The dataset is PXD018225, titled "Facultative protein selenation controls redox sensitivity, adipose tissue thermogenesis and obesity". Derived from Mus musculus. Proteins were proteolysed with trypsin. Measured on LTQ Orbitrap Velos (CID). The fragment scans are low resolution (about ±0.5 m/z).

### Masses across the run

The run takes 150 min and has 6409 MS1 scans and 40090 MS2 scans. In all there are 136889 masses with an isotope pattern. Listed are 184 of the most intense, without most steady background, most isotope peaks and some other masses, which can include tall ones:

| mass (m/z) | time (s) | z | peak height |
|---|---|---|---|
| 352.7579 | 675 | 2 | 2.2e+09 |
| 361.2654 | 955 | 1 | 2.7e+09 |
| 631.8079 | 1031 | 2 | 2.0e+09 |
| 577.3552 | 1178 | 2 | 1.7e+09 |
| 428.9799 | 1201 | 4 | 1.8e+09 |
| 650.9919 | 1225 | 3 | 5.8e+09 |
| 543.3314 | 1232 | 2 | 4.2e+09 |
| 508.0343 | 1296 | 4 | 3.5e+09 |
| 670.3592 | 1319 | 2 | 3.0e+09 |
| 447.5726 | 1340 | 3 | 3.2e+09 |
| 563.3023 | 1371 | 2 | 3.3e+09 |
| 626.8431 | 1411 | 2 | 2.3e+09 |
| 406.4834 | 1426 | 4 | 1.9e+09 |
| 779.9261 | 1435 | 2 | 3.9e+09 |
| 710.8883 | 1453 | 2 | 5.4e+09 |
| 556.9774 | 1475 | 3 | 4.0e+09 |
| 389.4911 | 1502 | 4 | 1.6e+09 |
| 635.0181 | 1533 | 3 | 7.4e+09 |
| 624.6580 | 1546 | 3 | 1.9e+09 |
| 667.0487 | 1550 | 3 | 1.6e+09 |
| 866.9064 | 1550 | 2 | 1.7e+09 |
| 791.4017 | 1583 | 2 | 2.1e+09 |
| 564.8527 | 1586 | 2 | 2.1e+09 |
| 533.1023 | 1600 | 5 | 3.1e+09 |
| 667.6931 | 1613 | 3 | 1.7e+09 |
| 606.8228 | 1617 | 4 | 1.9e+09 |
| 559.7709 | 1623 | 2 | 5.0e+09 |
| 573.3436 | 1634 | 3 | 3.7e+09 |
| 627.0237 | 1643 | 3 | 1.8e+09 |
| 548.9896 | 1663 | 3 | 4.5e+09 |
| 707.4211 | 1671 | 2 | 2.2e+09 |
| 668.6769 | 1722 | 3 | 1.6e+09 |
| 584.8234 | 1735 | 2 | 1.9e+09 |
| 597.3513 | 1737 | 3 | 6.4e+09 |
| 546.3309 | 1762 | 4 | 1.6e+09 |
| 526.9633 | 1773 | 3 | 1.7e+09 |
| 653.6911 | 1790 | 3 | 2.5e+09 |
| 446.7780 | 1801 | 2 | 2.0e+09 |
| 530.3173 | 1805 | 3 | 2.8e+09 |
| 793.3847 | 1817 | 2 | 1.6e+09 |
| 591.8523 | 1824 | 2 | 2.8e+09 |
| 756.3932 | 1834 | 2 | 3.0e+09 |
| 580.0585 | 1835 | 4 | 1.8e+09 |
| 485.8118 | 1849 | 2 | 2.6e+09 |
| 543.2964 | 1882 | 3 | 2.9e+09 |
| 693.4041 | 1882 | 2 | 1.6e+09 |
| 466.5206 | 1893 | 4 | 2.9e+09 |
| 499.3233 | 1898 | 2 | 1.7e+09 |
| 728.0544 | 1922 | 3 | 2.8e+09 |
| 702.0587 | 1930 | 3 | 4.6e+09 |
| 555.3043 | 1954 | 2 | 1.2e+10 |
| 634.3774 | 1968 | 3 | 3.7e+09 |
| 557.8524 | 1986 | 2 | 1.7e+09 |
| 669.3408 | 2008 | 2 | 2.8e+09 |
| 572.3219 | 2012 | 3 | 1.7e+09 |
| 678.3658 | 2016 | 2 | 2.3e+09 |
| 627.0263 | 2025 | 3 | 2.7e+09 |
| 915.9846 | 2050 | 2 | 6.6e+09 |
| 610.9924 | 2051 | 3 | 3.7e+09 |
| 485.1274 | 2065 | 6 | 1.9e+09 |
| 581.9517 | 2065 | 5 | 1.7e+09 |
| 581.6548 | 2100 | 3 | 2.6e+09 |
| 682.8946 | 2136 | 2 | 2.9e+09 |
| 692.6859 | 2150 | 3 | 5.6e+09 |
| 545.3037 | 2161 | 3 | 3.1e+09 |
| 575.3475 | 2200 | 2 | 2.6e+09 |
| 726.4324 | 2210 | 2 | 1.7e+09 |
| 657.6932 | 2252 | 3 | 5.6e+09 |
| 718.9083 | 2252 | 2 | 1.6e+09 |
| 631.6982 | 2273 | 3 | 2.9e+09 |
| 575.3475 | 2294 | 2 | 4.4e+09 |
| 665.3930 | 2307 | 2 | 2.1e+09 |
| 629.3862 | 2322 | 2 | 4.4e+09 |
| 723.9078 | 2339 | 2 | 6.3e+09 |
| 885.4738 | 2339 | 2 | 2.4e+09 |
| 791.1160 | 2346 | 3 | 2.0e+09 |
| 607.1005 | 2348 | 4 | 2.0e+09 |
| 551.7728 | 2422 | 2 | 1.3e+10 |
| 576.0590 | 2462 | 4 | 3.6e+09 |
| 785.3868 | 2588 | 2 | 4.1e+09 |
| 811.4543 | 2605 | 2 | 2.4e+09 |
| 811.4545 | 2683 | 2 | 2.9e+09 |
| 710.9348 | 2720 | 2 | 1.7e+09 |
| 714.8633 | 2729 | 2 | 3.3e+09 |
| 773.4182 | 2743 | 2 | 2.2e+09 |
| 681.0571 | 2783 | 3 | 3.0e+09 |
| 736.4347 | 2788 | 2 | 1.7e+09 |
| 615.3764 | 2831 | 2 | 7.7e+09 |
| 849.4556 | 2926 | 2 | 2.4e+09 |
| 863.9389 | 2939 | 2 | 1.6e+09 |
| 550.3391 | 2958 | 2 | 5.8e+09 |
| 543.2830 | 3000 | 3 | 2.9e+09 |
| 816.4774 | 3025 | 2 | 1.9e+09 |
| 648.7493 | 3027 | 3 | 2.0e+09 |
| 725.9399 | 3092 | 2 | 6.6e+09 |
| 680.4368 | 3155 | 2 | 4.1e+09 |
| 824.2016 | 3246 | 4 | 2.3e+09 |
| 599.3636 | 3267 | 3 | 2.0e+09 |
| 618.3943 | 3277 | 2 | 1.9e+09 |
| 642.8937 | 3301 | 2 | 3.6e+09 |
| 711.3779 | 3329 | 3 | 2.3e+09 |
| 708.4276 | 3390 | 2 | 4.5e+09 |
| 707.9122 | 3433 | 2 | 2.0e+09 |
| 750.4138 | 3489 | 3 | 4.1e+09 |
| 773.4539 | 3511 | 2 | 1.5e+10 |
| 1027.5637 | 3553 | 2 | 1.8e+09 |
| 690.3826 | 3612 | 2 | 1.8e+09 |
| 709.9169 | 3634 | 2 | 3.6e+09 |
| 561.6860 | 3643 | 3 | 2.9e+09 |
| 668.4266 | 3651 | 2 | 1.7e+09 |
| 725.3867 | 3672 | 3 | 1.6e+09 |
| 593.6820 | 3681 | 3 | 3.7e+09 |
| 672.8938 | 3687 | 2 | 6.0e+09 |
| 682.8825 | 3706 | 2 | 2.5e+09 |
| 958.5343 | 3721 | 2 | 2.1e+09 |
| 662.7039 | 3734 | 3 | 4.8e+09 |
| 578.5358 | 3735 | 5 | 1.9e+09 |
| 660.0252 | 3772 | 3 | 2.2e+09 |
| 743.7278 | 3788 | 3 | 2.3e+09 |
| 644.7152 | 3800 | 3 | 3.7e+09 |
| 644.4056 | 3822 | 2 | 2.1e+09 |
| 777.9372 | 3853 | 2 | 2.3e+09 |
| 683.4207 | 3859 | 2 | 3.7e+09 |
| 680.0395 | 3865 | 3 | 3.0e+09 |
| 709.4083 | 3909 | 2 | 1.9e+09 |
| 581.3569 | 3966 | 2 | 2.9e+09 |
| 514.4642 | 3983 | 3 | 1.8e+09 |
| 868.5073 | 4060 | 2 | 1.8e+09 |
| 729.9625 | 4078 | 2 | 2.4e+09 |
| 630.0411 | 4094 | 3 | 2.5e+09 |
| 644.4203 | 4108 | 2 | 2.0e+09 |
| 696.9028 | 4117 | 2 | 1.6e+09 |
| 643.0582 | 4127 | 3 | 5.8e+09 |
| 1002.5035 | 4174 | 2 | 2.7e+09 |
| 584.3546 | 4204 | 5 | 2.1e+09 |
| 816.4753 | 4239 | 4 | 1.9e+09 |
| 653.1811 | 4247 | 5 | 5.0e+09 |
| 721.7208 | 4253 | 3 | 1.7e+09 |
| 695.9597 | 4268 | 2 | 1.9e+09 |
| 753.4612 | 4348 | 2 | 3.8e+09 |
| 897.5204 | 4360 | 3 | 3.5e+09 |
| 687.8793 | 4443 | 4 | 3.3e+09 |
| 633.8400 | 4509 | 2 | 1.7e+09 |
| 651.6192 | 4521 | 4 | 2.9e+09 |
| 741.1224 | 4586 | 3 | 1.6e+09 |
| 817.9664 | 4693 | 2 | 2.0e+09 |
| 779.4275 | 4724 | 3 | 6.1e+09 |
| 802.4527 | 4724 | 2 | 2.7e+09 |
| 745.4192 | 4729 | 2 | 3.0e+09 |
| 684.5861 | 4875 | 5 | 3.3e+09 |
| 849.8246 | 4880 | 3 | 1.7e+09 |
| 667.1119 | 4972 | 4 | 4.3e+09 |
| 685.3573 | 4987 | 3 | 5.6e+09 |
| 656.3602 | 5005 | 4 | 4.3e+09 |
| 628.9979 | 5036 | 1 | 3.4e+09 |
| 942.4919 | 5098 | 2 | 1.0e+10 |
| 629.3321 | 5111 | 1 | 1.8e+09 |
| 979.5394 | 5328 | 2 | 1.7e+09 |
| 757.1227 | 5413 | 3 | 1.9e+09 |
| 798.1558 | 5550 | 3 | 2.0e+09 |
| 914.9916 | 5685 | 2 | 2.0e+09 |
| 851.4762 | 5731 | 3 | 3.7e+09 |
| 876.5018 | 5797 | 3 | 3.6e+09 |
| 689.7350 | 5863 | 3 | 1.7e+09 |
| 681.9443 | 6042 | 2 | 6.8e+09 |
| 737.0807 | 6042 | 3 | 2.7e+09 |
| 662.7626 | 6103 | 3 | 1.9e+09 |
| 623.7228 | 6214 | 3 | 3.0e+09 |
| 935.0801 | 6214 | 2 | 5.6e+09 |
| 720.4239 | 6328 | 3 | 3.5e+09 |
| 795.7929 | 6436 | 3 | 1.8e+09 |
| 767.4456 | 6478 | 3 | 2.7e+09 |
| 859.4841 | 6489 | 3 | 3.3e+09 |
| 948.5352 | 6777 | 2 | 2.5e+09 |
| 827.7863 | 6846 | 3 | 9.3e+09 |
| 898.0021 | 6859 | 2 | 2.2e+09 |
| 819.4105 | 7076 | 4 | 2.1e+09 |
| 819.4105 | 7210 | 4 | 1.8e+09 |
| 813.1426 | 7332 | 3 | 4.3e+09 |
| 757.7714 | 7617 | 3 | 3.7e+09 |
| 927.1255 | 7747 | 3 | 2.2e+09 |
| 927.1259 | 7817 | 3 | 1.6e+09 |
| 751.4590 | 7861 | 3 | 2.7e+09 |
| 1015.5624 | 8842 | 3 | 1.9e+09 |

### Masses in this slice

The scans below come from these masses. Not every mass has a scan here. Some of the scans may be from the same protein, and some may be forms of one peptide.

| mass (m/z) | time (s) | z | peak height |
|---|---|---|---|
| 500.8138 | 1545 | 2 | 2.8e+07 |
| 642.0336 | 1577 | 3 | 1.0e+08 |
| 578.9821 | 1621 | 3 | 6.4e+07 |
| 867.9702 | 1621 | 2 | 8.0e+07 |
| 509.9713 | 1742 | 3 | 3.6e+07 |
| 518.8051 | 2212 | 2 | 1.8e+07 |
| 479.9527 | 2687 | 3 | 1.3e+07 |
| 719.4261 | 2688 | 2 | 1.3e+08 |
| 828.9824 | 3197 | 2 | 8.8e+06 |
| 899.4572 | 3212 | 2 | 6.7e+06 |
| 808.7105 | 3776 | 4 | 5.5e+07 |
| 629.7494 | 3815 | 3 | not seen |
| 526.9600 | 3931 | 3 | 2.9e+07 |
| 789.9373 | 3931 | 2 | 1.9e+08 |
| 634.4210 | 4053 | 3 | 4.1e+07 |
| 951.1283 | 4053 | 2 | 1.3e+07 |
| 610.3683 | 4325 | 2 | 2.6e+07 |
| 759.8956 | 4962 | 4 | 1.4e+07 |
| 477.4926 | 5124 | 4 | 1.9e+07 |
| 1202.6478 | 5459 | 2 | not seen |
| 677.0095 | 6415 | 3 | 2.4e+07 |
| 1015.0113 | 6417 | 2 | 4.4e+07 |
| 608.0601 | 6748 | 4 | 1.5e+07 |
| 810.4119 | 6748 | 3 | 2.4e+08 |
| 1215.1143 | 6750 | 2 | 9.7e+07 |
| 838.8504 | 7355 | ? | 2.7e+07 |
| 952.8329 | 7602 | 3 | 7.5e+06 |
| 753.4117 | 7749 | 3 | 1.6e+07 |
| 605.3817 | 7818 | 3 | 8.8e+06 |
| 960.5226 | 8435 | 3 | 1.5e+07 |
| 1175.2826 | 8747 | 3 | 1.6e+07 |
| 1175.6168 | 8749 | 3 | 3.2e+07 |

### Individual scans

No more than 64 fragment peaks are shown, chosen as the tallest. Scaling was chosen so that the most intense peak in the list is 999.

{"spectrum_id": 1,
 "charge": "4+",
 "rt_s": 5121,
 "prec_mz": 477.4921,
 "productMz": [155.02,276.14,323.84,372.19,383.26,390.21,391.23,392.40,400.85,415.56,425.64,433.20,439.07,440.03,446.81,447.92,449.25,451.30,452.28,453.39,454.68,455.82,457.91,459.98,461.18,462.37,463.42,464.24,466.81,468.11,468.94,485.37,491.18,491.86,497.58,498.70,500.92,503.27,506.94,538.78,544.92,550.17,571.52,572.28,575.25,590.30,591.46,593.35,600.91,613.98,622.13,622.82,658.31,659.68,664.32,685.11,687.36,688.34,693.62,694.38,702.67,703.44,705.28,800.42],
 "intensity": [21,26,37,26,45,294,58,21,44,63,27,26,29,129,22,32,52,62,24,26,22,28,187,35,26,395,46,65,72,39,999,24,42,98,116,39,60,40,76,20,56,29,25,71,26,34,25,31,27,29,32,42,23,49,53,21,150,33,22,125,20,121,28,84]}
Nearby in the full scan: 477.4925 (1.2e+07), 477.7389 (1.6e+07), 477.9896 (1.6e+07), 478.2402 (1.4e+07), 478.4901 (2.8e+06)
Potential peptides: {"[TMT6plex]-TVASPC[Nethylmaleimide]SSTESLSQR": "70%", "something else": "30%"}
Protein: Zinc finger and BTB domain-containing protein 18 (Zbtb18, Q9WUK6), if the peptide is right
What each peak is:
| m/z | ion |
|---|---|
| 390.21 | y3 |
| 497.58 | y9 2+ |
| 491.86 | b7-H2O 2+ |
| 391.23 | y3 isotope |
| 503.27 | y4 |
| 590.30 | y5 |

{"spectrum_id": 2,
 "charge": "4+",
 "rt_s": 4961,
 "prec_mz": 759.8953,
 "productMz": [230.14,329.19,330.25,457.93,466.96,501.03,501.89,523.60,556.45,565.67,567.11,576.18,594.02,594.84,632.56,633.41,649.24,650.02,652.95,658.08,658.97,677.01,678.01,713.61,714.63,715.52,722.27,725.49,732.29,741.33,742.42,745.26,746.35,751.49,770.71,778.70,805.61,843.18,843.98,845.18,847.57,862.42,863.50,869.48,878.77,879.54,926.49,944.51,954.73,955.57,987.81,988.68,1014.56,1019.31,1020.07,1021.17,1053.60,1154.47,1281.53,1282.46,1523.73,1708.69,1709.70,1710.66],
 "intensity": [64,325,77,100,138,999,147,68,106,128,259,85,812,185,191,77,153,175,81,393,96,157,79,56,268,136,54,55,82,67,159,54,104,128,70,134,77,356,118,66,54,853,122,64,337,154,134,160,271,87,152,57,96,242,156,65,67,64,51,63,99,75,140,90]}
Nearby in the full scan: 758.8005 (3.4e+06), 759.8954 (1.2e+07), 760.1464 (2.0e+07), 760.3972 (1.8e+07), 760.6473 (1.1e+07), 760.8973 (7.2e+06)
Potential peptides: {"[TMT6plex]-VPPPPQSMSMAEQLQGEPWFHGK[TMT6plex]": "99%"}
Protein: SHC-transforming protein 1 (Shc1, P98083)
What each peak is:
| m/z | ion |
|---|---|
| 501.03 | y6 2+ |
| 862.42 | b14 2+ |
| 594.02 | y8 2+ |
| 658.08 | y9 2+ |
| 843.18 | y12 2+ |
| 878.77 | y13 2+ |
| 329.19 | b1 |
| 954.73 | b16 2+ |
| 714.63 | y10 2+ |
| 1019.31 | b17 2+ |
| 677.01 | b11 2+ |
| 987.81 | y15 2+ |
| 466.96 | b7 2+ |
| 778.70 | y11 2+ |
| 565.67 | y7 2+ |
| 732.29 | b12-H2O 2+ |
| 805.61 | b13 2+ |
| 741.33 | b12 2+ |
| 869.48 | y13-H2O 2+ |
| 1281.53 | b10 |

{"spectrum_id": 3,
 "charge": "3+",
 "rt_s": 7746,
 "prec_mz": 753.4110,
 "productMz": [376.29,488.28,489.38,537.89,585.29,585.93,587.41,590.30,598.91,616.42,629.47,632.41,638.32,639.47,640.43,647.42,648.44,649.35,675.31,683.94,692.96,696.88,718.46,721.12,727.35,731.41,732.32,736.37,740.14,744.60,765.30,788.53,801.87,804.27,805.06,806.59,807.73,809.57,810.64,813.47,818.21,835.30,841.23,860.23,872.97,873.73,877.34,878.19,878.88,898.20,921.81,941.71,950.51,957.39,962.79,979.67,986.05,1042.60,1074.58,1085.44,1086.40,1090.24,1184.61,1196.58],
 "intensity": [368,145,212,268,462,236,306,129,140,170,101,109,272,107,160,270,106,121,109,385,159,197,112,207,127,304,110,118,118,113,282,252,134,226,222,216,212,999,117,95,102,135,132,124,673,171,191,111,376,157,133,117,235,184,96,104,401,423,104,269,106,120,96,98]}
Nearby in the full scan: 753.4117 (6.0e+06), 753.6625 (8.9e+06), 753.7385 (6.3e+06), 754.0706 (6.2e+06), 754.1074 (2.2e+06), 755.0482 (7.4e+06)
Potential peptides: {"[TMT6plex]-MLSAVSQQVQC[Nethylmaleimide]IQEALR": "90%"}
Protein: Cytoplasmic dynein 1 heavy chain 1 (Dync1h1, Q9JHU4)
What each peak is:
| m/z | ion |
|---|---|
| 1042.60 | b16 2+ |
| 986.05 | b15 2+ |
| 587.41 | b9 2+ |
| 731.41 | b5 |
| 765.30 | b11 2+ |
| 1085.44 | y8 |
| 537.89 | b8 2+ |
| 950.51 | b14 2+ |
| 721.12 | y11 2+ |
| 957.39 | y7 |
| 616.42 | y5 |
| 488.28 | y4 |
| 732.32 | b5 isotope |
| 632.41 | b4 |
| 1086.40 | y8 isotope |
| 1074.58 | b8 |
| 1184.61 | y9 |

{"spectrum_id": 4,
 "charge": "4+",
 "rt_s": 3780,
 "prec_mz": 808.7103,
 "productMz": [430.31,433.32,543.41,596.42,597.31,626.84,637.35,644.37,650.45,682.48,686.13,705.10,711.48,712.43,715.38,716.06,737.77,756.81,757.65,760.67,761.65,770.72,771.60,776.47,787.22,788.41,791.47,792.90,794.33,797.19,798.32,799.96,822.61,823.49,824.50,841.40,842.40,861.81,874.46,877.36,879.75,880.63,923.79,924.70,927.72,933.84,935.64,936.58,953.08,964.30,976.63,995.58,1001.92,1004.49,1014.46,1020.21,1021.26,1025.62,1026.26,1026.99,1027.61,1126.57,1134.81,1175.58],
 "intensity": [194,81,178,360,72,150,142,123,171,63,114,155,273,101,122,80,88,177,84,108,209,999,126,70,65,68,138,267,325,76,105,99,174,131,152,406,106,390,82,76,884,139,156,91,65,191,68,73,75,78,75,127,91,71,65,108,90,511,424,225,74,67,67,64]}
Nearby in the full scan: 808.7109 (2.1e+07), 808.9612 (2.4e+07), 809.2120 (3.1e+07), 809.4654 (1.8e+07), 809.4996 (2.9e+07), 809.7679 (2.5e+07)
Potential peptides: {"[TMT6plex]-GTFDNAETK[TMT6plex]K[TMT6plex]EFGPVVIDYGK[TMT6plex]": "99%"}
Protein: Cytoplasmic dynein 1 heavy chain 1 (Dync1h1, Q9JHU4)
What each peak is:
| m/z | ion |
|---|---|
| 770.72 | b15 3+ |
| 879.75 | b18 3+ |
| 841.40 | b17 3+ |
| 861.81 | y17 3+ |
| 596.42 | y3 |
| 711.48 | y4 |
| 650.45 | b4 |
| 824.50 | y5 |
| 712.43 | y4 isotope |
| 433.32 | y2 |
| 936.58 | a7 |
| 597.31 | y3 isotope |
| 1134.81 | y14 2+ |

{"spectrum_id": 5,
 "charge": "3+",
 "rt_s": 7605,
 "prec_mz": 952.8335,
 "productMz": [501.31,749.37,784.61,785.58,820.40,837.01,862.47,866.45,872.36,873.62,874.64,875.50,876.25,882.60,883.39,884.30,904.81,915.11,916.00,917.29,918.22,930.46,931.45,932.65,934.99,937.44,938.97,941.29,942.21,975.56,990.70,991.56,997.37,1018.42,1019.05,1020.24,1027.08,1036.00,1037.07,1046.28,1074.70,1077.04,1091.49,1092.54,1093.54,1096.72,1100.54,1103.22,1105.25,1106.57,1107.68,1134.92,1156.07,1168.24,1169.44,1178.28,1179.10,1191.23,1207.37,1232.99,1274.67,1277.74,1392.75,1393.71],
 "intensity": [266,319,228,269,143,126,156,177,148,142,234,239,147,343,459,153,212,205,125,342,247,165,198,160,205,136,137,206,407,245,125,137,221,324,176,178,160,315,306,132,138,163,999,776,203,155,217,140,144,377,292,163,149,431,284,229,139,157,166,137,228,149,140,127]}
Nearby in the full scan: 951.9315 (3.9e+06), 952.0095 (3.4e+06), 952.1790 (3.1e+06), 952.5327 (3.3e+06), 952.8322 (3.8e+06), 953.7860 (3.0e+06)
Potential peptides: {"[TMT6plex]-VGDPPPEGLPGFNSGVMLLNLEAM[Oxidation]R via the M+1 peak": "75%", "[TMT6plex]-VGDPPPEGLPGFN[Deamidated]SGVMLLNLEAM[Oxidation]R": "5%", "something else": "20%"}
The extra dalton could be deamidation or an isotope peak.
Protein: Xyloside xylosyltransferase 1 (Xxylt1, Q3U4G3), if the peptide is right
What each peak is, assuming the first:
| m/z | ion |
|---|---|
| 1091.49 | b9 |
| 1092.54 | b9 isotope |
| 883.39 | y16 2+ |
| 1106.57 | y9 |
| 749.37 | y6 |
| 1107.68 | y9 isotope |
| 501.31 | b3 |
| 975.56 | y8 |
| 875.50 | b16 2+ |
| 1178.28 | y22 2+ |
| 866.45 | b16-H2O 2+ |
| 862.47 | y7 |
| 1392.75 | b12 |
| 1393.71 | b12 isotope |

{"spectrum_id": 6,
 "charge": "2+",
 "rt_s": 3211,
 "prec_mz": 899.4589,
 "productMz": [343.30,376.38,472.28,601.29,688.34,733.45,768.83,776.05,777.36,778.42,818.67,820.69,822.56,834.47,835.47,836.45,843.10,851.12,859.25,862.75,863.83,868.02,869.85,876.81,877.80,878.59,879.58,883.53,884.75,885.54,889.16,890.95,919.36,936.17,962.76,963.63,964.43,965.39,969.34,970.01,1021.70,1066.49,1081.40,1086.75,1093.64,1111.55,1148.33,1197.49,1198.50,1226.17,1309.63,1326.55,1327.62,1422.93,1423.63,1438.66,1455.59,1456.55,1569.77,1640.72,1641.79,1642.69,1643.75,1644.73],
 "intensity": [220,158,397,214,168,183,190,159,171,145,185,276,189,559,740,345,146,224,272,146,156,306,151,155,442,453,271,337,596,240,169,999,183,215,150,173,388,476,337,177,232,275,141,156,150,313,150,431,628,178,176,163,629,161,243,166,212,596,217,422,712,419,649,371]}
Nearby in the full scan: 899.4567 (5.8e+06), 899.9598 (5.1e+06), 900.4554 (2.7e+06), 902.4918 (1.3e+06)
Potential peptides: {"[TMT6plex]-IEESFETC[Nethylmaleimide]EK[TMT6plex]": "99%"}
Protein: Tyrosine-protein kinase Fer (Fer, P70451)
What each peak is:
| m/z | ion |
|---|---|
| 835.47 | b5 |
| 834.47 | y4 |
| 1197.49 | y7 |
| 472.28 | b2 |
| 964.43 | b6 |
| 836.45 | b5 isotope |
| 343.30 | b1 |
| 601.29 | b3 |
| 1455.59 | y9 |
| 733.45 | y3 |
| 1309.63 | y8-NH3 |
| 688.34 | b4 |
| 1438.66 | y9-NH3 |
| 1326.55 | y8 |
| 376.38 | y1 |

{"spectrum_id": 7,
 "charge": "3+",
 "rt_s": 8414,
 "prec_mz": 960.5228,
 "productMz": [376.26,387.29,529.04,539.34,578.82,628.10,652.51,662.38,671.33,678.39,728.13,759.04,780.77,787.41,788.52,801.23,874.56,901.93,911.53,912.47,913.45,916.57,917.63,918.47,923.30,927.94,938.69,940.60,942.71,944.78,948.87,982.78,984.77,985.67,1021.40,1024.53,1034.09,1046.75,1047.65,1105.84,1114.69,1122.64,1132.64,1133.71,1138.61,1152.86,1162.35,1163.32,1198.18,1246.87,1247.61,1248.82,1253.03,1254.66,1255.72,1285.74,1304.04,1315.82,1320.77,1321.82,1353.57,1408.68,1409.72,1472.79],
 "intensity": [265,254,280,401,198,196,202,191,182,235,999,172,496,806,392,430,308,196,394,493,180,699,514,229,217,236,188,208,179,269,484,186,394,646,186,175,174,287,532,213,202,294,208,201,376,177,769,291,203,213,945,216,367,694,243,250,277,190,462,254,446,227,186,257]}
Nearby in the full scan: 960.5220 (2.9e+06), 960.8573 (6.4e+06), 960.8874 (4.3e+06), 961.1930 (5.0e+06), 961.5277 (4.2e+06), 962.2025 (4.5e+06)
Potential peptides: {"[TMT6plex]-VLSQAPSPLYSVEFSEEPFGVIVR": "90%"}
Protein: Lysosomal alpha-glucosidase (Gaa, P70699)
What each peak is:
| m/z | ion |
|---|---|
| 1247.61 | b21 2+ |
| 787.41 | y7 |
| 916.57 | y8 |
| 917.63 | y8 isotope |
| 912.47 | b7 |
| 1353.57 | b23 2+ |
| 801.23 | b13 2+ |
| 984.77 | y17 2+ |
| 788.52 | y7 isotope |
| 874.56 | b14 2+ |
| 1122.64 | b9 |
| 387.29 | y3 |
| 1285.74 | b10 |
| 1408.68 | y12 |
| 1132.64 | y10 |
| 1409.72 | y12 isotope |
| 982.78 | b16 2+ |
| 913.45 | b7 isotope |

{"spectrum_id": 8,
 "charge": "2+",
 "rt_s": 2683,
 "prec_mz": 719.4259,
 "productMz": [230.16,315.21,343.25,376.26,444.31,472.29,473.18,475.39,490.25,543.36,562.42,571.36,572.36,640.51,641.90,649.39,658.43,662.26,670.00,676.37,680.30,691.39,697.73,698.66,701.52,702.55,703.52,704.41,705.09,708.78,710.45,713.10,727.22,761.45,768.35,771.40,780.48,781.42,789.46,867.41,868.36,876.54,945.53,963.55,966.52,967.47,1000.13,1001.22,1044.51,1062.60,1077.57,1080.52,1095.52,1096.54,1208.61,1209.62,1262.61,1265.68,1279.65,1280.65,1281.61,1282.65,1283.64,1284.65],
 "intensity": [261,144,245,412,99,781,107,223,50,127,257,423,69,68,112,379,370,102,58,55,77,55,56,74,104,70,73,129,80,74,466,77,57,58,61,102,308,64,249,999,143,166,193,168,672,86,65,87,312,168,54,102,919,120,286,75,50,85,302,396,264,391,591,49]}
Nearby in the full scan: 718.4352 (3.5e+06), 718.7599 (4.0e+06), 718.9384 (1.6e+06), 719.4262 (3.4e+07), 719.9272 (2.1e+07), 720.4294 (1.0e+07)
Potential peptides: {"[TMT6plex]-IEVSMSSVK[TMT6plex]": "99%"}
Protein: Galectin-3-binding protein (Lgals3bp, Q07797)
What each peak is:
| m/z | ion |
|---|---|
| 867.41 | y6 |
| 1095.52 | y8 |
| 472.29 | b2 |
| 966.52 | y7 |
| 710.45 | parent-H2O 2+ |
| 571.36 | b3 |
| 376.26 | y1 |
| 649.39 | y4 |
| 658.43 | b4 |
| 1044.51 | b8-H2O |
| 780.48 | y5 |
| 562.42 | y3 |
| 789.46 | b5 |
| 343.25 | b1 |
| 475.39 | y2 |
| 945.53 | b7-H2O |
| 963.55 | b7 |
| 1062.60 | b8 |
| 876.54 | b6 |
| 315.21 | a1 |
| 868.36 | y6 isotope |
| 543.36 | a3 |
| 1096.54 | y8 isotope |
| 473.18 | b2 isotope |
| 771.40 | b5-H2O |
| 444.31 | a2 |
| 967.47 | y7 isotope |
| 572.36 | b3 isotope |
| 640.51 | b4-H2O |
| 781.42 | y5 isotope |
| 761.45 | a5 |
| 1077.57 | y8-H2O |

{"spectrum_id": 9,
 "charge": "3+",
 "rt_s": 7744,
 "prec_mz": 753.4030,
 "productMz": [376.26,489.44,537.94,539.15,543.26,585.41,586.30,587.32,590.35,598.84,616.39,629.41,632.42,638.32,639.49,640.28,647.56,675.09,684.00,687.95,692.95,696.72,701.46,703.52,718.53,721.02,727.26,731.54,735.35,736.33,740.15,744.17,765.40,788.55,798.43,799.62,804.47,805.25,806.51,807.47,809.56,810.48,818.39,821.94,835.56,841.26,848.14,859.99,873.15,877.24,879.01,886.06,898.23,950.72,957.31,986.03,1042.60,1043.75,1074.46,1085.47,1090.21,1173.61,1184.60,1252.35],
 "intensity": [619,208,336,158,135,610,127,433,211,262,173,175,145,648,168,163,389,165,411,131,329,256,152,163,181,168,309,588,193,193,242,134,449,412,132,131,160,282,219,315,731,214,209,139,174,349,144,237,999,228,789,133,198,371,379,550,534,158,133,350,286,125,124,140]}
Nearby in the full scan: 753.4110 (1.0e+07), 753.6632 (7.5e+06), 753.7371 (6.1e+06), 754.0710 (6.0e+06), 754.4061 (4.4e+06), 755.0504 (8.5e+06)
The same precursor as scan 3 and at about the same time. The peaks in common include that scan's b14 2+, b15 2+, b16 2+, y5, y7, y8, y9 and y11 2+.
Potential peptides: {"[TMT6plex]-MLSAVSQQVQC[Nethylmaleimide]IQEALR": "90%"}
Protein: Cytoplasmic dynein 1 heavy chain 1 (Dync1h1, Q9JHU4)
What each peak is:
| m/z | ion |
|---|---|
| 731.54 | b5 |
| 986.03 | b15 2+ |
| 1042.60 | b16 2+ |
| 765.40 | b11 2+ |
| 587.32 | b9 2+ |
| 957.31 | y7 |
| 950.72 | b14 2+ |
| 1085.47 | y8 |
| 537.94 | b8 2+ |
| 818.39 | b6 |
| 616.39 | y5 |
| 721.02 | y11 2+ |
| 632.42 | b4 |
| 821.94 | b12 2+ |
| 543.26 | y8 2+ or b3-H2O |
| 1074.46 | b8 |
| 886.06 | b13 2+ |
| 1173.61 | b9 |
| 1184.60 | y9 |

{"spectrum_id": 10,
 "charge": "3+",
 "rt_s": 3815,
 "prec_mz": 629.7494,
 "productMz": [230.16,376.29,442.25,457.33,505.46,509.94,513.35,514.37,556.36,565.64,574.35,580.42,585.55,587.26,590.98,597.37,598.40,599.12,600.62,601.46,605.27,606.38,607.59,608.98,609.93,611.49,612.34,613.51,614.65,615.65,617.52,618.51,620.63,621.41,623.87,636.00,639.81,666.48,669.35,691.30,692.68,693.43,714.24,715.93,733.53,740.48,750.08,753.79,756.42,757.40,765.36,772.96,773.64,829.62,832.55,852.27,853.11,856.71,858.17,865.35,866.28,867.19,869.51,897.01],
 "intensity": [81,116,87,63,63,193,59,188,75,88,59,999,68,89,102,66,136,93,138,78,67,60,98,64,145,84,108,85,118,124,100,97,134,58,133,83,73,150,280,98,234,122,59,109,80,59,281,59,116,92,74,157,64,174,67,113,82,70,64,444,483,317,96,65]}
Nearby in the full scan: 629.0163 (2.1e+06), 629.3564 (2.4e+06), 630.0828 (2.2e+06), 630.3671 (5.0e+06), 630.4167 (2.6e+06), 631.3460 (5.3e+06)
Potential peptides: {"[TMT6plex]-LNVIAESVVK[TMT6plex]K[TMT6plex]": "99%"}
Protein: Polyphosphoinositide phosphatase (Fig4, Q91WF7)
What each peak is:
| m/z | ion |
|---|---|
| 669.35 | b4 |
| 772.96 | y10 2+ |
| 666.48 | y8 2+ |
| 609.93 | y7 2+ |
| 623.87 | parent-H2O 3+ |
| 376.29 | y1 |
| 756.42 | b10 2+ |
| 715.93 | y9 2+ |
| 869.51 | b6 |
| 733.53 | y2 |
| 556.36 | b3 |
| 832.55 | y3 |
| 457.33 | b2 |
| 740.48 | b5 |
| 574.35 | y6 2+ |

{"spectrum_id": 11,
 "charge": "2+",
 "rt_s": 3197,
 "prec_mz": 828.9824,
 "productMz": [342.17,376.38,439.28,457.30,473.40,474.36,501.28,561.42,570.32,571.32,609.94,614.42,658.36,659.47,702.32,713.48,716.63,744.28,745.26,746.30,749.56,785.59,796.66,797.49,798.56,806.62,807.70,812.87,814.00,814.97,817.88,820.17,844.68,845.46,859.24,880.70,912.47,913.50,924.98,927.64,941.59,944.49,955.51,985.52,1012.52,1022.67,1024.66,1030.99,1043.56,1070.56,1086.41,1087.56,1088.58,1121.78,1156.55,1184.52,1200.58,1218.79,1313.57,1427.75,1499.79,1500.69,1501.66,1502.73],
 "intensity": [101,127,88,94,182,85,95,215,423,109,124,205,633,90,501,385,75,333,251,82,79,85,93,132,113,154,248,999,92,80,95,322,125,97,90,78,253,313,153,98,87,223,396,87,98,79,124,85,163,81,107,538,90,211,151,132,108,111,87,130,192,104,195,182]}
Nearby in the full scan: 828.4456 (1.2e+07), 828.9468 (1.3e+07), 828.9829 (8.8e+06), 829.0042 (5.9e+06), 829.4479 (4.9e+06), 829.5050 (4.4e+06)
Potential peptides: {"[TMT6plex]-GTLLVLEGPGTSQR": "90%"}
Protein: Thrombospondin-2 (Thbs2, Q03350)
What each peak is:
| m/z | ion |
|---|---|
| 702.32 | y7 |
| 955.51 | b7 |
| 713.48 | b5 |
| 820.17 | parent-H2O 2+ |
| 944.49 | y9 |
| 614.42 | b4 |
| 473.40 | a3 |
| 1043.56 | y10 |
| 1156.55 | y11 |
| 1012.52 | b8 |
| 927.64 | a7 |
| 501.28 | b3 |

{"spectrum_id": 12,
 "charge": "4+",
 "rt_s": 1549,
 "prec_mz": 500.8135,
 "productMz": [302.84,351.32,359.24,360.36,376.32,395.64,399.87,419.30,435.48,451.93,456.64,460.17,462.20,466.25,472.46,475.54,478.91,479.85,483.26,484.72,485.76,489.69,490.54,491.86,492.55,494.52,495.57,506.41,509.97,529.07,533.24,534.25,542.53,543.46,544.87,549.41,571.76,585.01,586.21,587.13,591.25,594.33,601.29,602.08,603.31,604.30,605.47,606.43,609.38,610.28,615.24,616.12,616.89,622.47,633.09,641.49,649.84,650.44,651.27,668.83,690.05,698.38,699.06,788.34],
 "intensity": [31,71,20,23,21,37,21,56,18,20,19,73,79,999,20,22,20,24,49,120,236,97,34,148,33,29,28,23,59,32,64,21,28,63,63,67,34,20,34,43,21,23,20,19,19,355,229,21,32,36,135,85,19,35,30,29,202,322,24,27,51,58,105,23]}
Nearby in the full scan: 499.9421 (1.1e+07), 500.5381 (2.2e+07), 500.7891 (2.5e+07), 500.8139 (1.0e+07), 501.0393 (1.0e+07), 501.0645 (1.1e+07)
Potential peptides: no confident match

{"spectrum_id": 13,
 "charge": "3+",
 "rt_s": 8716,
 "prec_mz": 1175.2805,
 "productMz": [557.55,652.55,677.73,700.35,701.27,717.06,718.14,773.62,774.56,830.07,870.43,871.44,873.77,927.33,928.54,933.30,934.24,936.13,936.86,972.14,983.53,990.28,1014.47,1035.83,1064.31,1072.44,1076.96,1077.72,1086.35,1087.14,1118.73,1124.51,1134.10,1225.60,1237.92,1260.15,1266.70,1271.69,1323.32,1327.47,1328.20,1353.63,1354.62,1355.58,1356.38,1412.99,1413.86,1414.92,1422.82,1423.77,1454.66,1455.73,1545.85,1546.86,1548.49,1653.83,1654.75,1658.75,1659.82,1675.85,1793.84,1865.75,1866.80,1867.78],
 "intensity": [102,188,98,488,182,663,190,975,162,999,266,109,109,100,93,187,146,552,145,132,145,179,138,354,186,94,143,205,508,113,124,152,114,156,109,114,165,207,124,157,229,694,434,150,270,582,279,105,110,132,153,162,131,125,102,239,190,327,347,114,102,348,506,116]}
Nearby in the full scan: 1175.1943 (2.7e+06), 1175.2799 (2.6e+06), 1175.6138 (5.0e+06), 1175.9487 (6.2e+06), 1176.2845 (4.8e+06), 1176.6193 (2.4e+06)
Potential peptides: {"[TMT6plex]-REEFVQWVELLPDAQTPSWLGLPNNAER": "90%"}
Protein: Cytoplasmic dynein 1 heavy chain 1 (Dync1h1, Q9JHU4)
What each peak is:
| m/z | ion |
|---|---|
| 830.07 | b11 2+ |
| 773.62 | b10 2+ |
| 1353.63 | y12 |
| 717.06 | b9 2+ |
| 1412.99 | b22 2+ |
| 936.13 | b13 2+ |
| 1086.35 | b16 2+ |
| 700.35 | y6 |
| 1354.62 | y12 isotope |
| 1035.83 | b15 2+ |
| 1865.75 | y17 |
| 1659.82 | b11 isotope |
| 1658.75 | b11 |
| 1356.38 | b21 2+ |
| 870.43 | y8 |
| 1653.83 | y15 |
| 1654.75 | y15 isotope |
| 652.55 | b8 2+ |
| 933.30 | y17 2+ |
| 701.27 | y6 isotope |
| 990.28 | y18 2+ |
| 1455.73 | y13 isotope |
| 1454.66 | y13 |
| 983.53 | y9 |
| 1545.85 | b10 |
| 1546.86 | b10 isotope |
| 1675.85 | b27 2+ |
| 871.44 | y8 isotope |

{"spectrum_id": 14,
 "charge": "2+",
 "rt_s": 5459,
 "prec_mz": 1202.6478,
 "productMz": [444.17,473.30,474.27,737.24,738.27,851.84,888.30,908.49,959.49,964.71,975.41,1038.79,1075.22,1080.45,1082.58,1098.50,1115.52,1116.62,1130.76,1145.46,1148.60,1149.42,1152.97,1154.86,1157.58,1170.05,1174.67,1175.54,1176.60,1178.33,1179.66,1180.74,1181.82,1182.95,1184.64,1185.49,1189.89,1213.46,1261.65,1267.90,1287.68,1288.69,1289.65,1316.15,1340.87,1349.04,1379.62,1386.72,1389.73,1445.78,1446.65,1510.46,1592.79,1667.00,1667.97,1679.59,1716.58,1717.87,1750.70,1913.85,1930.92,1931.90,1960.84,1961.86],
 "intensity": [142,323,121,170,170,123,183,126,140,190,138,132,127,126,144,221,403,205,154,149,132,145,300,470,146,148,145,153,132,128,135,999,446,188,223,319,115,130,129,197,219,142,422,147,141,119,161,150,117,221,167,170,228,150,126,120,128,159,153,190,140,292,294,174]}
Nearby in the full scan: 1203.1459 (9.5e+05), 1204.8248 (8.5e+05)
Potential peptides: {"[TMT6plex]-LTPISAFSQDNIYEVQPPR": "90%"}
Protein: Polyphosphoinositide phosphatase (Fig4, Q91WF7)
What each peak is:
| m/z | ion |
|---|---|
| 1289.65 | b10 |
| 1115.52 | y9 |
| 1960.84 | y17 |
| 1592.79 | y13 |
| 1098.50 | y9-NH3 |
| 1445.78 | y12 |
| 1116.62 | y9 isotope |
| 888.30 | y7 |
| 1961.86 | y17 isotope |
| 1446.65 | y12 isotope |
| 1750.70 | y15 |
| 1386.72 | b11-NH3 |
| 1157.58 | b9-NH3 |
| 1174.67 | b9 |
| 444.17 | b2 |
| 959.49 | b7 |
| 1213.46 | y10-NH3 |

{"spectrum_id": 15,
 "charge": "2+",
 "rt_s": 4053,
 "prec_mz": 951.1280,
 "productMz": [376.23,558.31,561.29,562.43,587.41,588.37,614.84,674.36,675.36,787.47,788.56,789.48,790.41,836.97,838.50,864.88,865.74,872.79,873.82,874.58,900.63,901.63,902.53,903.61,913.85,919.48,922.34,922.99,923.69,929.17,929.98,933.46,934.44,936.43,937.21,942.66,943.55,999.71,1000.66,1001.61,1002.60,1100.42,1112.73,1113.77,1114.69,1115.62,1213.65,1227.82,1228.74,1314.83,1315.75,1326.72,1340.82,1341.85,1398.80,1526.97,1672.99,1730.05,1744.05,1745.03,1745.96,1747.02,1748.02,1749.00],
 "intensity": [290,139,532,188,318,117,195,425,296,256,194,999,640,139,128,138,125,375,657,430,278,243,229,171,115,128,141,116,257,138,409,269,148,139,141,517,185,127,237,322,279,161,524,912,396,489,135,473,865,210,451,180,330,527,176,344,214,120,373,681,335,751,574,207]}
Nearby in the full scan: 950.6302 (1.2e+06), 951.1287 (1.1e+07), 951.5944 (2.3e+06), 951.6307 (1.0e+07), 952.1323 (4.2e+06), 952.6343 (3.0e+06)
Potential peptides: {"[TMT6plex]-K[TMT6plex]SDIVLLLGQK[TMT6plex]": "99%"}
Protein: Tyrosine-protein kinase Fer (Fer, P70451)
What each peak is:
| m/z | ion |
|---|---|
| 789.48 | b3 |
| 790.41 | b3 isotope |
| 561.29 | y3 |
| 1112.73 | y8 |
| 1227.82 | y9 or b7 |
| 674.36 | y4 or b2 |
| 1340.82 | b8 |
| 1001.61 | b5 |
| 587.41 | b1 |
| 376.23 | y1 |
| 900.63 | y6 |
| 787.47 | y5 |
| 902.53 | b4 |
| 1314.83 | y10 |
| 614.84 | y9 2+ or b7 2+ |
| 562.43 | y3 isotope |
| 999.71 | y7 |
| 588.37 | b1 isotope |

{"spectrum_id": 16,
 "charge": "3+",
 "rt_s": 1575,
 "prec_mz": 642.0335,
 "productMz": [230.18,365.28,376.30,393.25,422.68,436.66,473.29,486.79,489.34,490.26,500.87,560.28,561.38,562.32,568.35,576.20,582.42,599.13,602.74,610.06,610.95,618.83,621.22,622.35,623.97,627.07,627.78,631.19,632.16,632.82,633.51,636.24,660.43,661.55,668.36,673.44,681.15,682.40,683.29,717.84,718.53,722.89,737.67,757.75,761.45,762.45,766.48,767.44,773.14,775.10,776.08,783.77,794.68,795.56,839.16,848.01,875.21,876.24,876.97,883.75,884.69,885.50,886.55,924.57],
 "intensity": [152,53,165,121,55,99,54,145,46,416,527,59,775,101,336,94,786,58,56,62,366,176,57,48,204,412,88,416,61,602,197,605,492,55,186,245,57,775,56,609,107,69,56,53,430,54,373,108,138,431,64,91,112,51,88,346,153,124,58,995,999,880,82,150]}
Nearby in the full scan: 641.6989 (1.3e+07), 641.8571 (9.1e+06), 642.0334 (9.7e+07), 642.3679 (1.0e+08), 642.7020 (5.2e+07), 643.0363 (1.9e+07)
Potential peptides: {"[TMT6plex]-FLAVTELHMNYK[TMT6plex]": "70%", "something else": "30%"}
Protein: Vomeronasal 2, receptor 74 (Vmn2r74, E9PW21), if the peptide is right
What each peak is:
| m/z | ion |
|---|---|
| 582.42 | y7 2+ |
| 561.38 | b3 |
| 682.40 | y9 2+ |
| 717.84 | y10 2+ |
| 632.82 | y8 2+ |
| 660.43 | b4 |
| 775.10 | b11 2+ |
| 761.45 | b5 |
| 490.26 | b2 |
| 673.44 | y9-H2O 2+ |
| 623.97 | y8-H2O 2+ |
| 376.30 | y1 |
| 562.32 | b3 isotope |
| 436.66 | b6-H2O 2+ |
| 661.55 | b4 isotope |
| 762.45 | b5 isotope |

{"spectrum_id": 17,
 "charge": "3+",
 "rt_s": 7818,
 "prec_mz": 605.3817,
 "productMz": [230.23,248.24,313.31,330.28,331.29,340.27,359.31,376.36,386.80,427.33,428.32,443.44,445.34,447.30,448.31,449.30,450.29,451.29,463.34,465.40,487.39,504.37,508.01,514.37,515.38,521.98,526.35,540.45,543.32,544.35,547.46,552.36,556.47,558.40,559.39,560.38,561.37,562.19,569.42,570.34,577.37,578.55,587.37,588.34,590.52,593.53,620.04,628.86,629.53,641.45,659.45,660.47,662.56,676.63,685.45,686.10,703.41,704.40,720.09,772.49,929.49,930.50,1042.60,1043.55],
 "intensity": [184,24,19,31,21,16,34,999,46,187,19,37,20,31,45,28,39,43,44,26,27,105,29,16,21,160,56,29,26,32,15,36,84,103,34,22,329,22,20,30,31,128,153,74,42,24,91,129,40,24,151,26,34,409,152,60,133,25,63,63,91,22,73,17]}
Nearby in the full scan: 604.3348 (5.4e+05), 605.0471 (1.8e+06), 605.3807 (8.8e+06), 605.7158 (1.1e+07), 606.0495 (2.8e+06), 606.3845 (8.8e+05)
Potential peptides: {"[TMT6plex]-VNFLPEIITLS[Dehydrated]K[TMT6plex]": "80%", "[TMT6plex]-VNFLPEIIT[Dehydrated]LSK[TMT6plex]": "5%", "something else": "15%"}
The doubt is over which residue is modified.
Protein: Cytoplasmic dynein 1 heavy chain 1 (Dync1h1, Q9JHU4)
What each peak is, assuming the first:
| m/z | ion |
|---|---|
| 376.36 | y1 |
| 676.63 | b10-H2O 2+ |
| 427.33 | y2-H2O |
| 521.98 | b7 2+ |
| 685.45 | b4-H2O or b10 2+ |
| 659.45 | y4 |
| 703.41 | b4 |
| 628.86 | b9 2+ |
| 578.55 | b8 2+ |
| 558.40 | y3 |
| 929.49 | b6 |
| 620.04 | b9-H2O 2+ |
| 556.47 | y8 2+ |
| 1042.60 | b7 |
| 720.09 | b11 2+ |
| 772.49 | y5 |
| 559.39 | y3 isotope |
| 508.01 | y7 2+ |
| 540.45 | y3-H2O |
| 465.40 | b6 2+ |
| 660.47 | y4 isotope |
| 704.40 | b4 isotope |
| 641.45 | y4-H2O |
| 930.50 | b6 isotope |
| 445.34 | y2 |
| 428.32 | y2-H2O isotope |
| 1043.55 | b7 isotope |

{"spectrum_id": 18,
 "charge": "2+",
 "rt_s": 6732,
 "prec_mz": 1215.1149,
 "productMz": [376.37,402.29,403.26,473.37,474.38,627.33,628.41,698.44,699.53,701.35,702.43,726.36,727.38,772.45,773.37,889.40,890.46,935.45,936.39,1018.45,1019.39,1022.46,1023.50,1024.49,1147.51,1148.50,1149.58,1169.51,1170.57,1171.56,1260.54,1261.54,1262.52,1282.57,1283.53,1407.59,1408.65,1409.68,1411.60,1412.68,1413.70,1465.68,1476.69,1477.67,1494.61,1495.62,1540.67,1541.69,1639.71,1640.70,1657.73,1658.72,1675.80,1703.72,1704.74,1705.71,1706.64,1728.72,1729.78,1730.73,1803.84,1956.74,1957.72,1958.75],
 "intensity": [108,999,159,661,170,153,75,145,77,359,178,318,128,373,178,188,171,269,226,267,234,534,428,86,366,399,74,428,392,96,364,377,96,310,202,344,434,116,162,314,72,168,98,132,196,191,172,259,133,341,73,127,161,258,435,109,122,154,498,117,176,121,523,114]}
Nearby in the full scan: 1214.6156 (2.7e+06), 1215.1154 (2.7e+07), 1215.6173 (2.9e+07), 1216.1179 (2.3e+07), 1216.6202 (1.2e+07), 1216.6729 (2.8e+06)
Potential peptides: {"[TMT6plex]-GDPQVYEELFSYAC[Nethylmaleimide]PK[TMT6plex]": "99%"}
Protein: Eukaryotic translation initiation factor 3 subunit L (Eif3l, Q8QZY1)
What each peak is:
| m/z | ion |
|---|---|
| 402.29 | b2 |
| 473.37 | y2 |
| 1022.46 | y6 |
| 1023.50 | y6 isotope |
| 1169.51 | y7 |
| 1170.57 | y7 isotope |
| 772.45 | y4 |
| 1147.51 | b8 |
| 1260.54 | b9 |
| 701.35 | y3 |
| 1407.59 | b10 |
| 1640.70 | b12-NH3 |
| 726.36 | b5 |
| 1282.57 | y8 |
| 935.45 | y5 |
| 1018.45 | b7 |
| 1703.72 | y11 |
| 1283.53 | y8 isotope |
| 1494.61 | b11 |
| 1495.62 | b11 isotope |
| 889.40 | b6 |
| 702.43 | y3 isotope |
| 773.37 | y4 isotope |
| 1540.67 | y10 |
| 474.38 | y2 isotope |
| 1411.60 | y9 |
| 403.26 | b2 isotope |
| 1728.72 | b13 |
| 627.33 | b4 |
| 698.44 | a5 |
| 1639.71 | b12-H2O |
| 1477.67 | b11-NH3 |
| 727.38 | b5 isotope |
| 1956.74 | b14 |
| 376.37 | y1 |
| 1476.69 | b11-H2O |
| 628.41 | b4 isotope |
| 1657.73 | b12 |

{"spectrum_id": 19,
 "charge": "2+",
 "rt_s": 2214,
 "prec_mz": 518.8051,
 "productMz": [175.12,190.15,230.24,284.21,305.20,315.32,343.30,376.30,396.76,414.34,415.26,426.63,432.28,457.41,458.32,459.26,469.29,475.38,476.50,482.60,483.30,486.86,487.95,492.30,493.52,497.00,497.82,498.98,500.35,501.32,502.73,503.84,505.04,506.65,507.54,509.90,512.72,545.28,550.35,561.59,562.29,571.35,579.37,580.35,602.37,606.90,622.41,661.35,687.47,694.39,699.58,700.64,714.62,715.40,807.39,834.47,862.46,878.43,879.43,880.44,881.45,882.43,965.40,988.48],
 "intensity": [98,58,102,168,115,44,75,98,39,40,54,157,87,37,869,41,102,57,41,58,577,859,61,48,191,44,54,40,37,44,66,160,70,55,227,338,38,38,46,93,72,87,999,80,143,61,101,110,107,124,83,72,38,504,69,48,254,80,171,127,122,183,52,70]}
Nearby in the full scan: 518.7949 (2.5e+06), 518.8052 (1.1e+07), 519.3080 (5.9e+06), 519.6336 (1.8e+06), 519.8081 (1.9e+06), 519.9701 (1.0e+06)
Potential peptides: {"[TMT6plex]-LDSGIFR": "98%"}
Protein: SID1 transmembrane family member 2 (Sidt2, Q8CIF6)
What each peak is:
| m/z | ion |
|---|---|
| 579.37 | y5 |
| 458.32 | b2 |
| 715.40 | b5 |
| 509.90 | parent-H2O 2+ |
| 862.46 | b6 |
| 602.37 | b4 |
| 694.39 | y6 |
| 305.20 | y2-NH3 |
| 687.47 | a5 |
| 175.12 | y1 |
| 580.35 | y5 isotope |
| 343.30 | b1 |
| 562.29 | y5-NH3 |
| 475.38 | y4-NH3 |
| 492.30 | y4 |
| 834.47 | a6 |
| 315.32 | a1 |
| 459.26 | b2 isotope |
| 545.28 | b3 |

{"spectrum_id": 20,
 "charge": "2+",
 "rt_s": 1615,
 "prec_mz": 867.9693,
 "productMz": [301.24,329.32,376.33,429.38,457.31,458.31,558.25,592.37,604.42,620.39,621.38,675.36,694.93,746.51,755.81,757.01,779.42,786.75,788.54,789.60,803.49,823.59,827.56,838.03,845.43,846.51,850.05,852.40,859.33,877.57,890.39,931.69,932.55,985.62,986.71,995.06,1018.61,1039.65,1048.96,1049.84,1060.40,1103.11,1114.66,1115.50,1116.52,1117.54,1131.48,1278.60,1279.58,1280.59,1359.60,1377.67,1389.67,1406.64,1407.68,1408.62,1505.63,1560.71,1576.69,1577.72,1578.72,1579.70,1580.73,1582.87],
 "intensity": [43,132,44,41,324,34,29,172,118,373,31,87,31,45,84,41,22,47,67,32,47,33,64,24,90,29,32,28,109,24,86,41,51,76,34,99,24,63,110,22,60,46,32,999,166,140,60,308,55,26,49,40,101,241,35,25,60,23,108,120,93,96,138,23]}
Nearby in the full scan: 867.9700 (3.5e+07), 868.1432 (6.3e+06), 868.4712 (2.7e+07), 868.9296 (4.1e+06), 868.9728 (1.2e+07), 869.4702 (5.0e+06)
Potential peptides: {"[TMT6plex]-VQYPQSQAC[Nethylmaleimide]K[TMT6plex]": "99%"}
Protein: Cytoplasmic dynein 1 heavy chain 1 (Dync1h1, Q9JHU4)
What each peak is:
| m/z | ion |
|---|---|
| 1115.50 | y7 |
| 620.39 | b3 |
| 457.31 | b2 |
| 1278.60 | y8 |
| 1406.64 | y9 |
| 592.37 | a3 |
| 1116.52 | y7 isotope |
| 329.32 | b1 |
| 604.42 | y2 |
| 1389.67 | y9-NH3 |
| 845.43 | b5 |
| 675.36 | y3 |
| 890.39 | y5 |
| 827.56 | b5-H2O |
| 1060.40 | b7 |
| 1131.48 | b8 |
| 1279.58 | y8 isotope |
| 932.55 | b6 |
| 1359.60 | b9 |
| 803.49 | y4 |
| 376.33 | y1 |
| 301.24 | a1 |
| 429.38 | a2 |
| 1407.68 | y9 isotope |
| 458.31 | b2 isotope |
| 1114.66 | b8-NH3 |
| 621.38 | b3 isotope |
| 846.51 | b5 isotope |
| 558.25 | y7 2+ |
| 1018.61 | y6 |

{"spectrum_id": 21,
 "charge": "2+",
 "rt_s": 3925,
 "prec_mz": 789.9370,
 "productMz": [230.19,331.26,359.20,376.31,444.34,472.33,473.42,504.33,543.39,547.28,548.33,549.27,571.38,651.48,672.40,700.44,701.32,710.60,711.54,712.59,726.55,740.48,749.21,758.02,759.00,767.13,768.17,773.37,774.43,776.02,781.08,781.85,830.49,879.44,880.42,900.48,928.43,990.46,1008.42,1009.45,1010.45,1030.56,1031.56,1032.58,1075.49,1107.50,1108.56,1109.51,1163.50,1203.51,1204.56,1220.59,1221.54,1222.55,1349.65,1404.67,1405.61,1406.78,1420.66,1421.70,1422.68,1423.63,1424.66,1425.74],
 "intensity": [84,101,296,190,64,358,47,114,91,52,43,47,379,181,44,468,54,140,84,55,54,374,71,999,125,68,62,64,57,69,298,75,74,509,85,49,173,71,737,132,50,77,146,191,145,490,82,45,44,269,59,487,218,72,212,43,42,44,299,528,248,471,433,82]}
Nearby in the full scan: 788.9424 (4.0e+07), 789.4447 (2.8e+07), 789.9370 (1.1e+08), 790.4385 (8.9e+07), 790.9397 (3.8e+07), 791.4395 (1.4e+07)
Potential peptides: {"[TMT6plex]-ELVEC[Nethylmaleimide]FQK[TMT6plex]": "99%"}
Protein: Delta(3,5)-Delta(2,4)-dienoyl-CoA isomerase, mitochondrial (Ech1, O35459)
What each peak is:
| m/z | ion |
|---|---|
| 1008.42 | y5 |
| 879.44 | y4 |
| 1107.50 | y6 |
| 1220.59 | y7 |
| 700.44 | b4 |
| 571.38 | b3 |
| 472.33 | b2 |
| 781.08 | parent-H2O 2+ |
| 359.20 | b1 |
| 1203.51 | b7 |
| 1221.54 | y7 isotope |
| 376.31 | y1 |
| 651.48 | y3 |
| 928.43 | b5 |
| 1075.49 | b6 |
| 1009.45 | y5 isotope |
| 504.33 | y2 |
| 331.26 | a1 |
| 543.39 | a3 |
| 880.42 | y4 isotope |
| 1108.56 | y6 isotope |
| 990.46 | y5-H2O |
| 444.34 | a2 |
| 1204.56 | b7 isotope |
| 701.32 | b4 isotope |
| 900.48 | a5 |
| 473.42 | b2 isotope |
| 672.40 | a4 |

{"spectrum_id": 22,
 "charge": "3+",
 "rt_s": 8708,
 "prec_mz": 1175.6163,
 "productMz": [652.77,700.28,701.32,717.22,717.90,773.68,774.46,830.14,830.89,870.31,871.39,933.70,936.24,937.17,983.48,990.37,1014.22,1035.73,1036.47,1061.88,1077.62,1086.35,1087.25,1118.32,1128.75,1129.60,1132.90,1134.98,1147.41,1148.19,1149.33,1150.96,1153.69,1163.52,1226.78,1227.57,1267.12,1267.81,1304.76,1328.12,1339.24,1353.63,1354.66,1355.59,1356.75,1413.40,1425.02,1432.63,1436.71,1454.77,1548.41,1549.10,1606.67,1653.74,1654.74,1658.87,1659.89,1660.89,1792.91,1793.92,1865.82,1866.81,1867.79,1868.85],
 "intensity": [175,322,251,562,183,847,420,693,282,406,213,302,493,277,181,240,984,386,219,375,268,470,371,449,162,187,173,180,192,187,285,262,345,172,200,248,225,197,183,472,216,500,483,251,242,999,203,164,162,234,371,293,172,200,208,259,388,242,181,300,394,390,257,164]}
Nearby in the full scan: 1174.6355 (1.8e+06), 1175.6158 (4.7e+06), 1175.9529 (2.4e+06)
Potential peptides: {"[TMT6plex]-REEFVQ[Deamidated]WVELLPDAQTPSWLGLPNNAER": "45%", "[TMT6plex]-REEFVQWVELLPDAQTPSWLGLPNNAER via the M+1 peak": "20%", "[TMT6plex]-REEFVQWVELLPDAQ[Deamidated]TPSWLGLPNNAER": "15%", "something else": "20%"}
Protein: Cytoplasmic dynein 1 heavy chain 1 (Dync1h1, Q9JHU4)
What each peak is, assuming the first:
| m/z | ion |
|---|---|
| 1413.40 | b22 2+ |
| 717.22 | b9 2+ |
| 1353.63 | y12 |
| 1354.66 | y12 isotope |
| 1328.12 | b20 2+ |
| 1086.35 | b16 2+ |
| 870.31 | y8 |
| 1865.82 | y17 |
| 1866.81 | y17 isotope |
| 1659.89 | b11 |
| 700.28 | y6 |
| 933.70 | y17 2+ |
| 830.89 | b11 2+ |
| 1077.62 | b16-H2O 2+ |
| 1660.89 | b11 isotope |
| 990.37 | y18 2+ |
| 1454.77 | y13 |
| 1036.47 | b15 2+ |
| 871.39 | y8 isotope |
| 1654.74 | y15 isotope |
| 1653.74 | y15 |
| 1304.76 | b8 |
| 983.48 | y9 |
| 1134.98 | b17 2+ |
| 652.77 | b8 2+ |
| 1436.71 | y13-H2O |

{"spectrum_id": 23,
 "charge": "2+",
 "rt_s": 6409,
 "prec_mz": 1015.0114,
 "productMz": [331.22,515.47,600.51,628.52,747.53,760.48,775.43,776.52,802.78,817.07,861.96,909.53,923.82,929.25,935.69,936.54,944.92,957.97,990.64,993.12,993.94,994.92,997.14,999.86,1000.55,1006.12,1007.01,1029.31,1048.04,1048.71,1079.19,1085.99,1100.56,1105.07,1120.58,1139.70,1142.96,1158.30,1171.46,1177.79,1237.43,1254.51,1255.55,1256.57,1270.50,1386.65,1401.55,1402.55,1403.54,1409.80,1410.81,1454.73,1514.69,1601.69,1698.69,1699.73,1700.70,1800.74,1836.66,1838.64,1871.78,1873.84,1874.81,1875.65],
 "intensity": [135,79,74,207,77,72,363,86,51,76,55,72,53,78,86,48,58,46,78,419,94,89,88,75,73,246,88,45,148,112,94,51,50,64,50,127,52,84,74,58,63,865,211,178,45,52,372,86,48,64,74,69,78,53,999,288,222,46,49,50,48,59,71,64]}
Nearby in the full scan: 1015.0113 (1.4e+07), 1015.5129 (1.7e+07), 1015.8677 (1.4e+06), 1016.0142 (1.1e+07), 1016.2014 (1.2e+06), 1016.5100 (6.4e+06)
Potential peptides: {"[TMT6plex]-TPSLFPC[Nethylmaleimide]ASGAFSSFR": "99%"}
Protein: Galectin-3-binding protein (Lgals3bp, Q07797)
What each peak is:
| m/z | ion |
|---|---|
| 1698.69 | y15 |
| 1254.51 | y11 |
| 1401.55 | y12 |
| 775.43 | b5 |
| 1699.73 | y15 isotope |
| 1006.12 | parent-H2O 2+ |
| 1255.55 | y11 isotope |
| 628.52 | b4 |
| 331.22 | b1 |
| 776.52 | b5 isotope |
| 1402.55 | y12 isotope |
| 515.47 | b3 |
| 929.25 | y9 |
| 1514.69 | y13 |
| 747.53 | a5 |
| 600.51 | a4 |
| 1171.46 | b8 |
| 1237.43 | y11-NH3 |
| 1601.69 | y14 |
| 1386.65 | b11 |
| 1100.56 | b7 |

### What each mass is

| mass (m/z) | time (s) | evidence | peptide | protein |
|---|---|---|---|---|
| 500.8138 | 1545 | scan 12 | unknown | - |
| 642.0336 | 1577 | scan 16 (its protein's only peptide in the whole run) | [TMT6plex]-FLAVTELHMNYK[TMT6plex] (uncertain) | Vmn2r74, if the peptide is right (rests on one peptide) |
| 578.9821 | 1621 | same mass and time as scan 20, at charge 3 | [TMT6plex]-VQYPQSQAC[Nethylmaleimide]K[TMT6plex] | Dync1h1 |
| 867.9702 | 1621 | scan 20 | [TMT6plex]-VQYPQSQAC[Nethylmaleimide]K[TMT6plex] | Dync1h1 |
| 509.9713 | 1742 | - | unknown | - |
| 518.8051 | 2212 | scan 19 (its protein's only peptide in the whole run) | [TMT6plex]-LDSGIFR | Sidt2 (rests on one peptide) |
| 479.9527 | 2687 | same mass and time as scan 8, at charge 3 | [TMT6plex]-IEVSMSSVK[TMT6plex] | Lgals3bp |
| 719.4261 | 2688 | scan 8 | [TMT6plex]-IEVSMSSVK[TMT6plex] | Lgals3bp |
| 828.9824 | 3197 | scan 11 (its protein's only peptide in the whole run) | [TMT6plex]-GTLLVLEGPGTSQR | Thbs2 (rests on one peptide) |
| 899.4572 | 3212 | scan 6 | [TMT6plex]-IEESFETC[Nethylmaleimide]EK[TMT6plex] | Fer |
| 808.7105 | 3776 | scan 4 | [TMT6plex]-GTFDNAETK[TMT6plex]K[TMT6plex]EFGPVVIDYGK[TMT6plex] | Dync1h1 |
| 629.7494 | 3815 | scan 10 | [TMT6plex]-LNVIAESVVK[TMT6plex]K[TMT6plex] | Fig4 |
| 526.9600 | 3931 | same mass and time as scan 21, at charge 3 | [TMT6plex]-ELVEC[Nethylmaleimide]FQK[TMT6plex] | Ech1 |
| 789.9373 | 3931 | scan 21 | [TMT6plex]-ELVEC[Nethylmaleimide]FQK[TMT6plex] | Ech1 |
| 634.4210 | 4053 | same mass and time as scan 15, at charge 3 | [TMT6plex]-K[TMT6plex]SDIVLLLGQK[TMT6plex] | Fer |
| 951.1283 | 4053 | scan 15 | [TMT6plex]-K[TMT6plex]SDIVLLLGQK[TMT6plex] | Fer |
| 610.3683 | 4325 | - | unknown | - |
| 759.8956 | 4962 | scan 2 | [TMT6plex]-VPPPPQSMSMAEQLQGEPWFHGK[TMT6plex] | Shc1 |
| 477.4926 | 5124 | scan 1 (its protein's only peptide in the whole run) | [TMT6plex]-TVASPC[Nethylmaleimide]SSTESLSQR (uncertain) | Zbtb18, if the peptide is right (rests on one peptide) |
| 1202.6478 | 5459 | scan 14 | [TMT6plex]-LTPISAFSQDNIYEVQPPR | Fig4 |
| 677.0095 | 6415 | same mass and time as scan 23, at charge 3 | [TMT6plex]-TPSLFPC[Nethylmaleimide]ASGAFSSFR | Lgals3bp |
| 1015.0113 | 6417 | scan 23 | [TMT6plex]-TPSLFPC[Nethylmaleimide]ASGAFSSFR | Lgals3bp |
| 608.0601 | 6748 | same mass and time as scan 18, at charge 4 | [TMT6plex]-GDPQVYEELFSYAC[Nethylmaleimide]PK[TMT6plex] | Eif3l |
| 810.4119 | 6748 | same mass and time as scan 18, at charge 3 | [TMT6plex]-GDPQVYEELFSYAC[Nethylmaleimide]PK[TMT6plex] | Eif3l |
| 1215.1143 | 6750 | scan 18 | [TMT6plex]-GDPQVYEELFSYAC[Nethylmaleimide]PK[TMT6plex] | Eif3l |
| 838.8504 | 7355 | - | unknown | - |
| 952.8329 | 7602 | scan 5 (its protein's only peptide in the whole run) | [TMT6plex]-VGDPPPEGLPGFNSGVMLLNLEAM[Oxidation]R via the M+1 peak (uncertain) | Xxylt1, if the peptide is right (rests on one peptide) |
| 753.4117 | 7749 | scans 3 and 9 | [TMT6plex]-MLSAVSQQVQC[Nethylmaleimide]IQEALR | Dync1h1 |
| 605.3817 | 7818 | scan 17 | [TMT6plex]-VNFLPEIITLS[Dehydrated]K[TMT6plex] (site uncertain) | Dync1h1 |
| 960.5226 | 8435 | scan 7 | [TMT6plex]-VLSQAPSPLYSVEFSEEPFGVIVR | Gaa |
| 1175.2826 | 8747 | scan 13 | [TMT6plex]-REEFVQWVELLPDAQTPSWLGLPNNAER | Dync1h1 |
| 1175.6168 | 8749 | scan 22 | [TMT6plex]-REEFVQ[Deamidated]WVELLPDAQTPSWLGLPNNAER (modification uncertain) | Dync1h1 |

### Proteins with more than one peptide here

- Scans 3, 4, 9, 13, 17, 20 and 22: 5 peptides of Cytoplasmic dynein 1 heavy chain 1 (Dync1h1, Q9JHU4). These scans cover residues 623-632, 735-746, 1089-1109, 1965-1981 and 4300-4327 of its 4644 residues.
- Scans 6 and 15: 2 peptides of Tyrosine-protein kinase Fer (Fer, P70451). These scans cover residues 337-357 of its 823 residues.
- Scans 8 and 23: 2 peptides of Galectin-3-binding protein (Lgals3bp, Q07797). These scans cover residues 217-225 and 547-562 of its 577 residues.
- Scans 10 and 14: 2 peptides of Polyphosphoinositide phosphatase (Fig4, Q91WF7). These scans cover residues 433-443 and 849-867 of its 907 residues.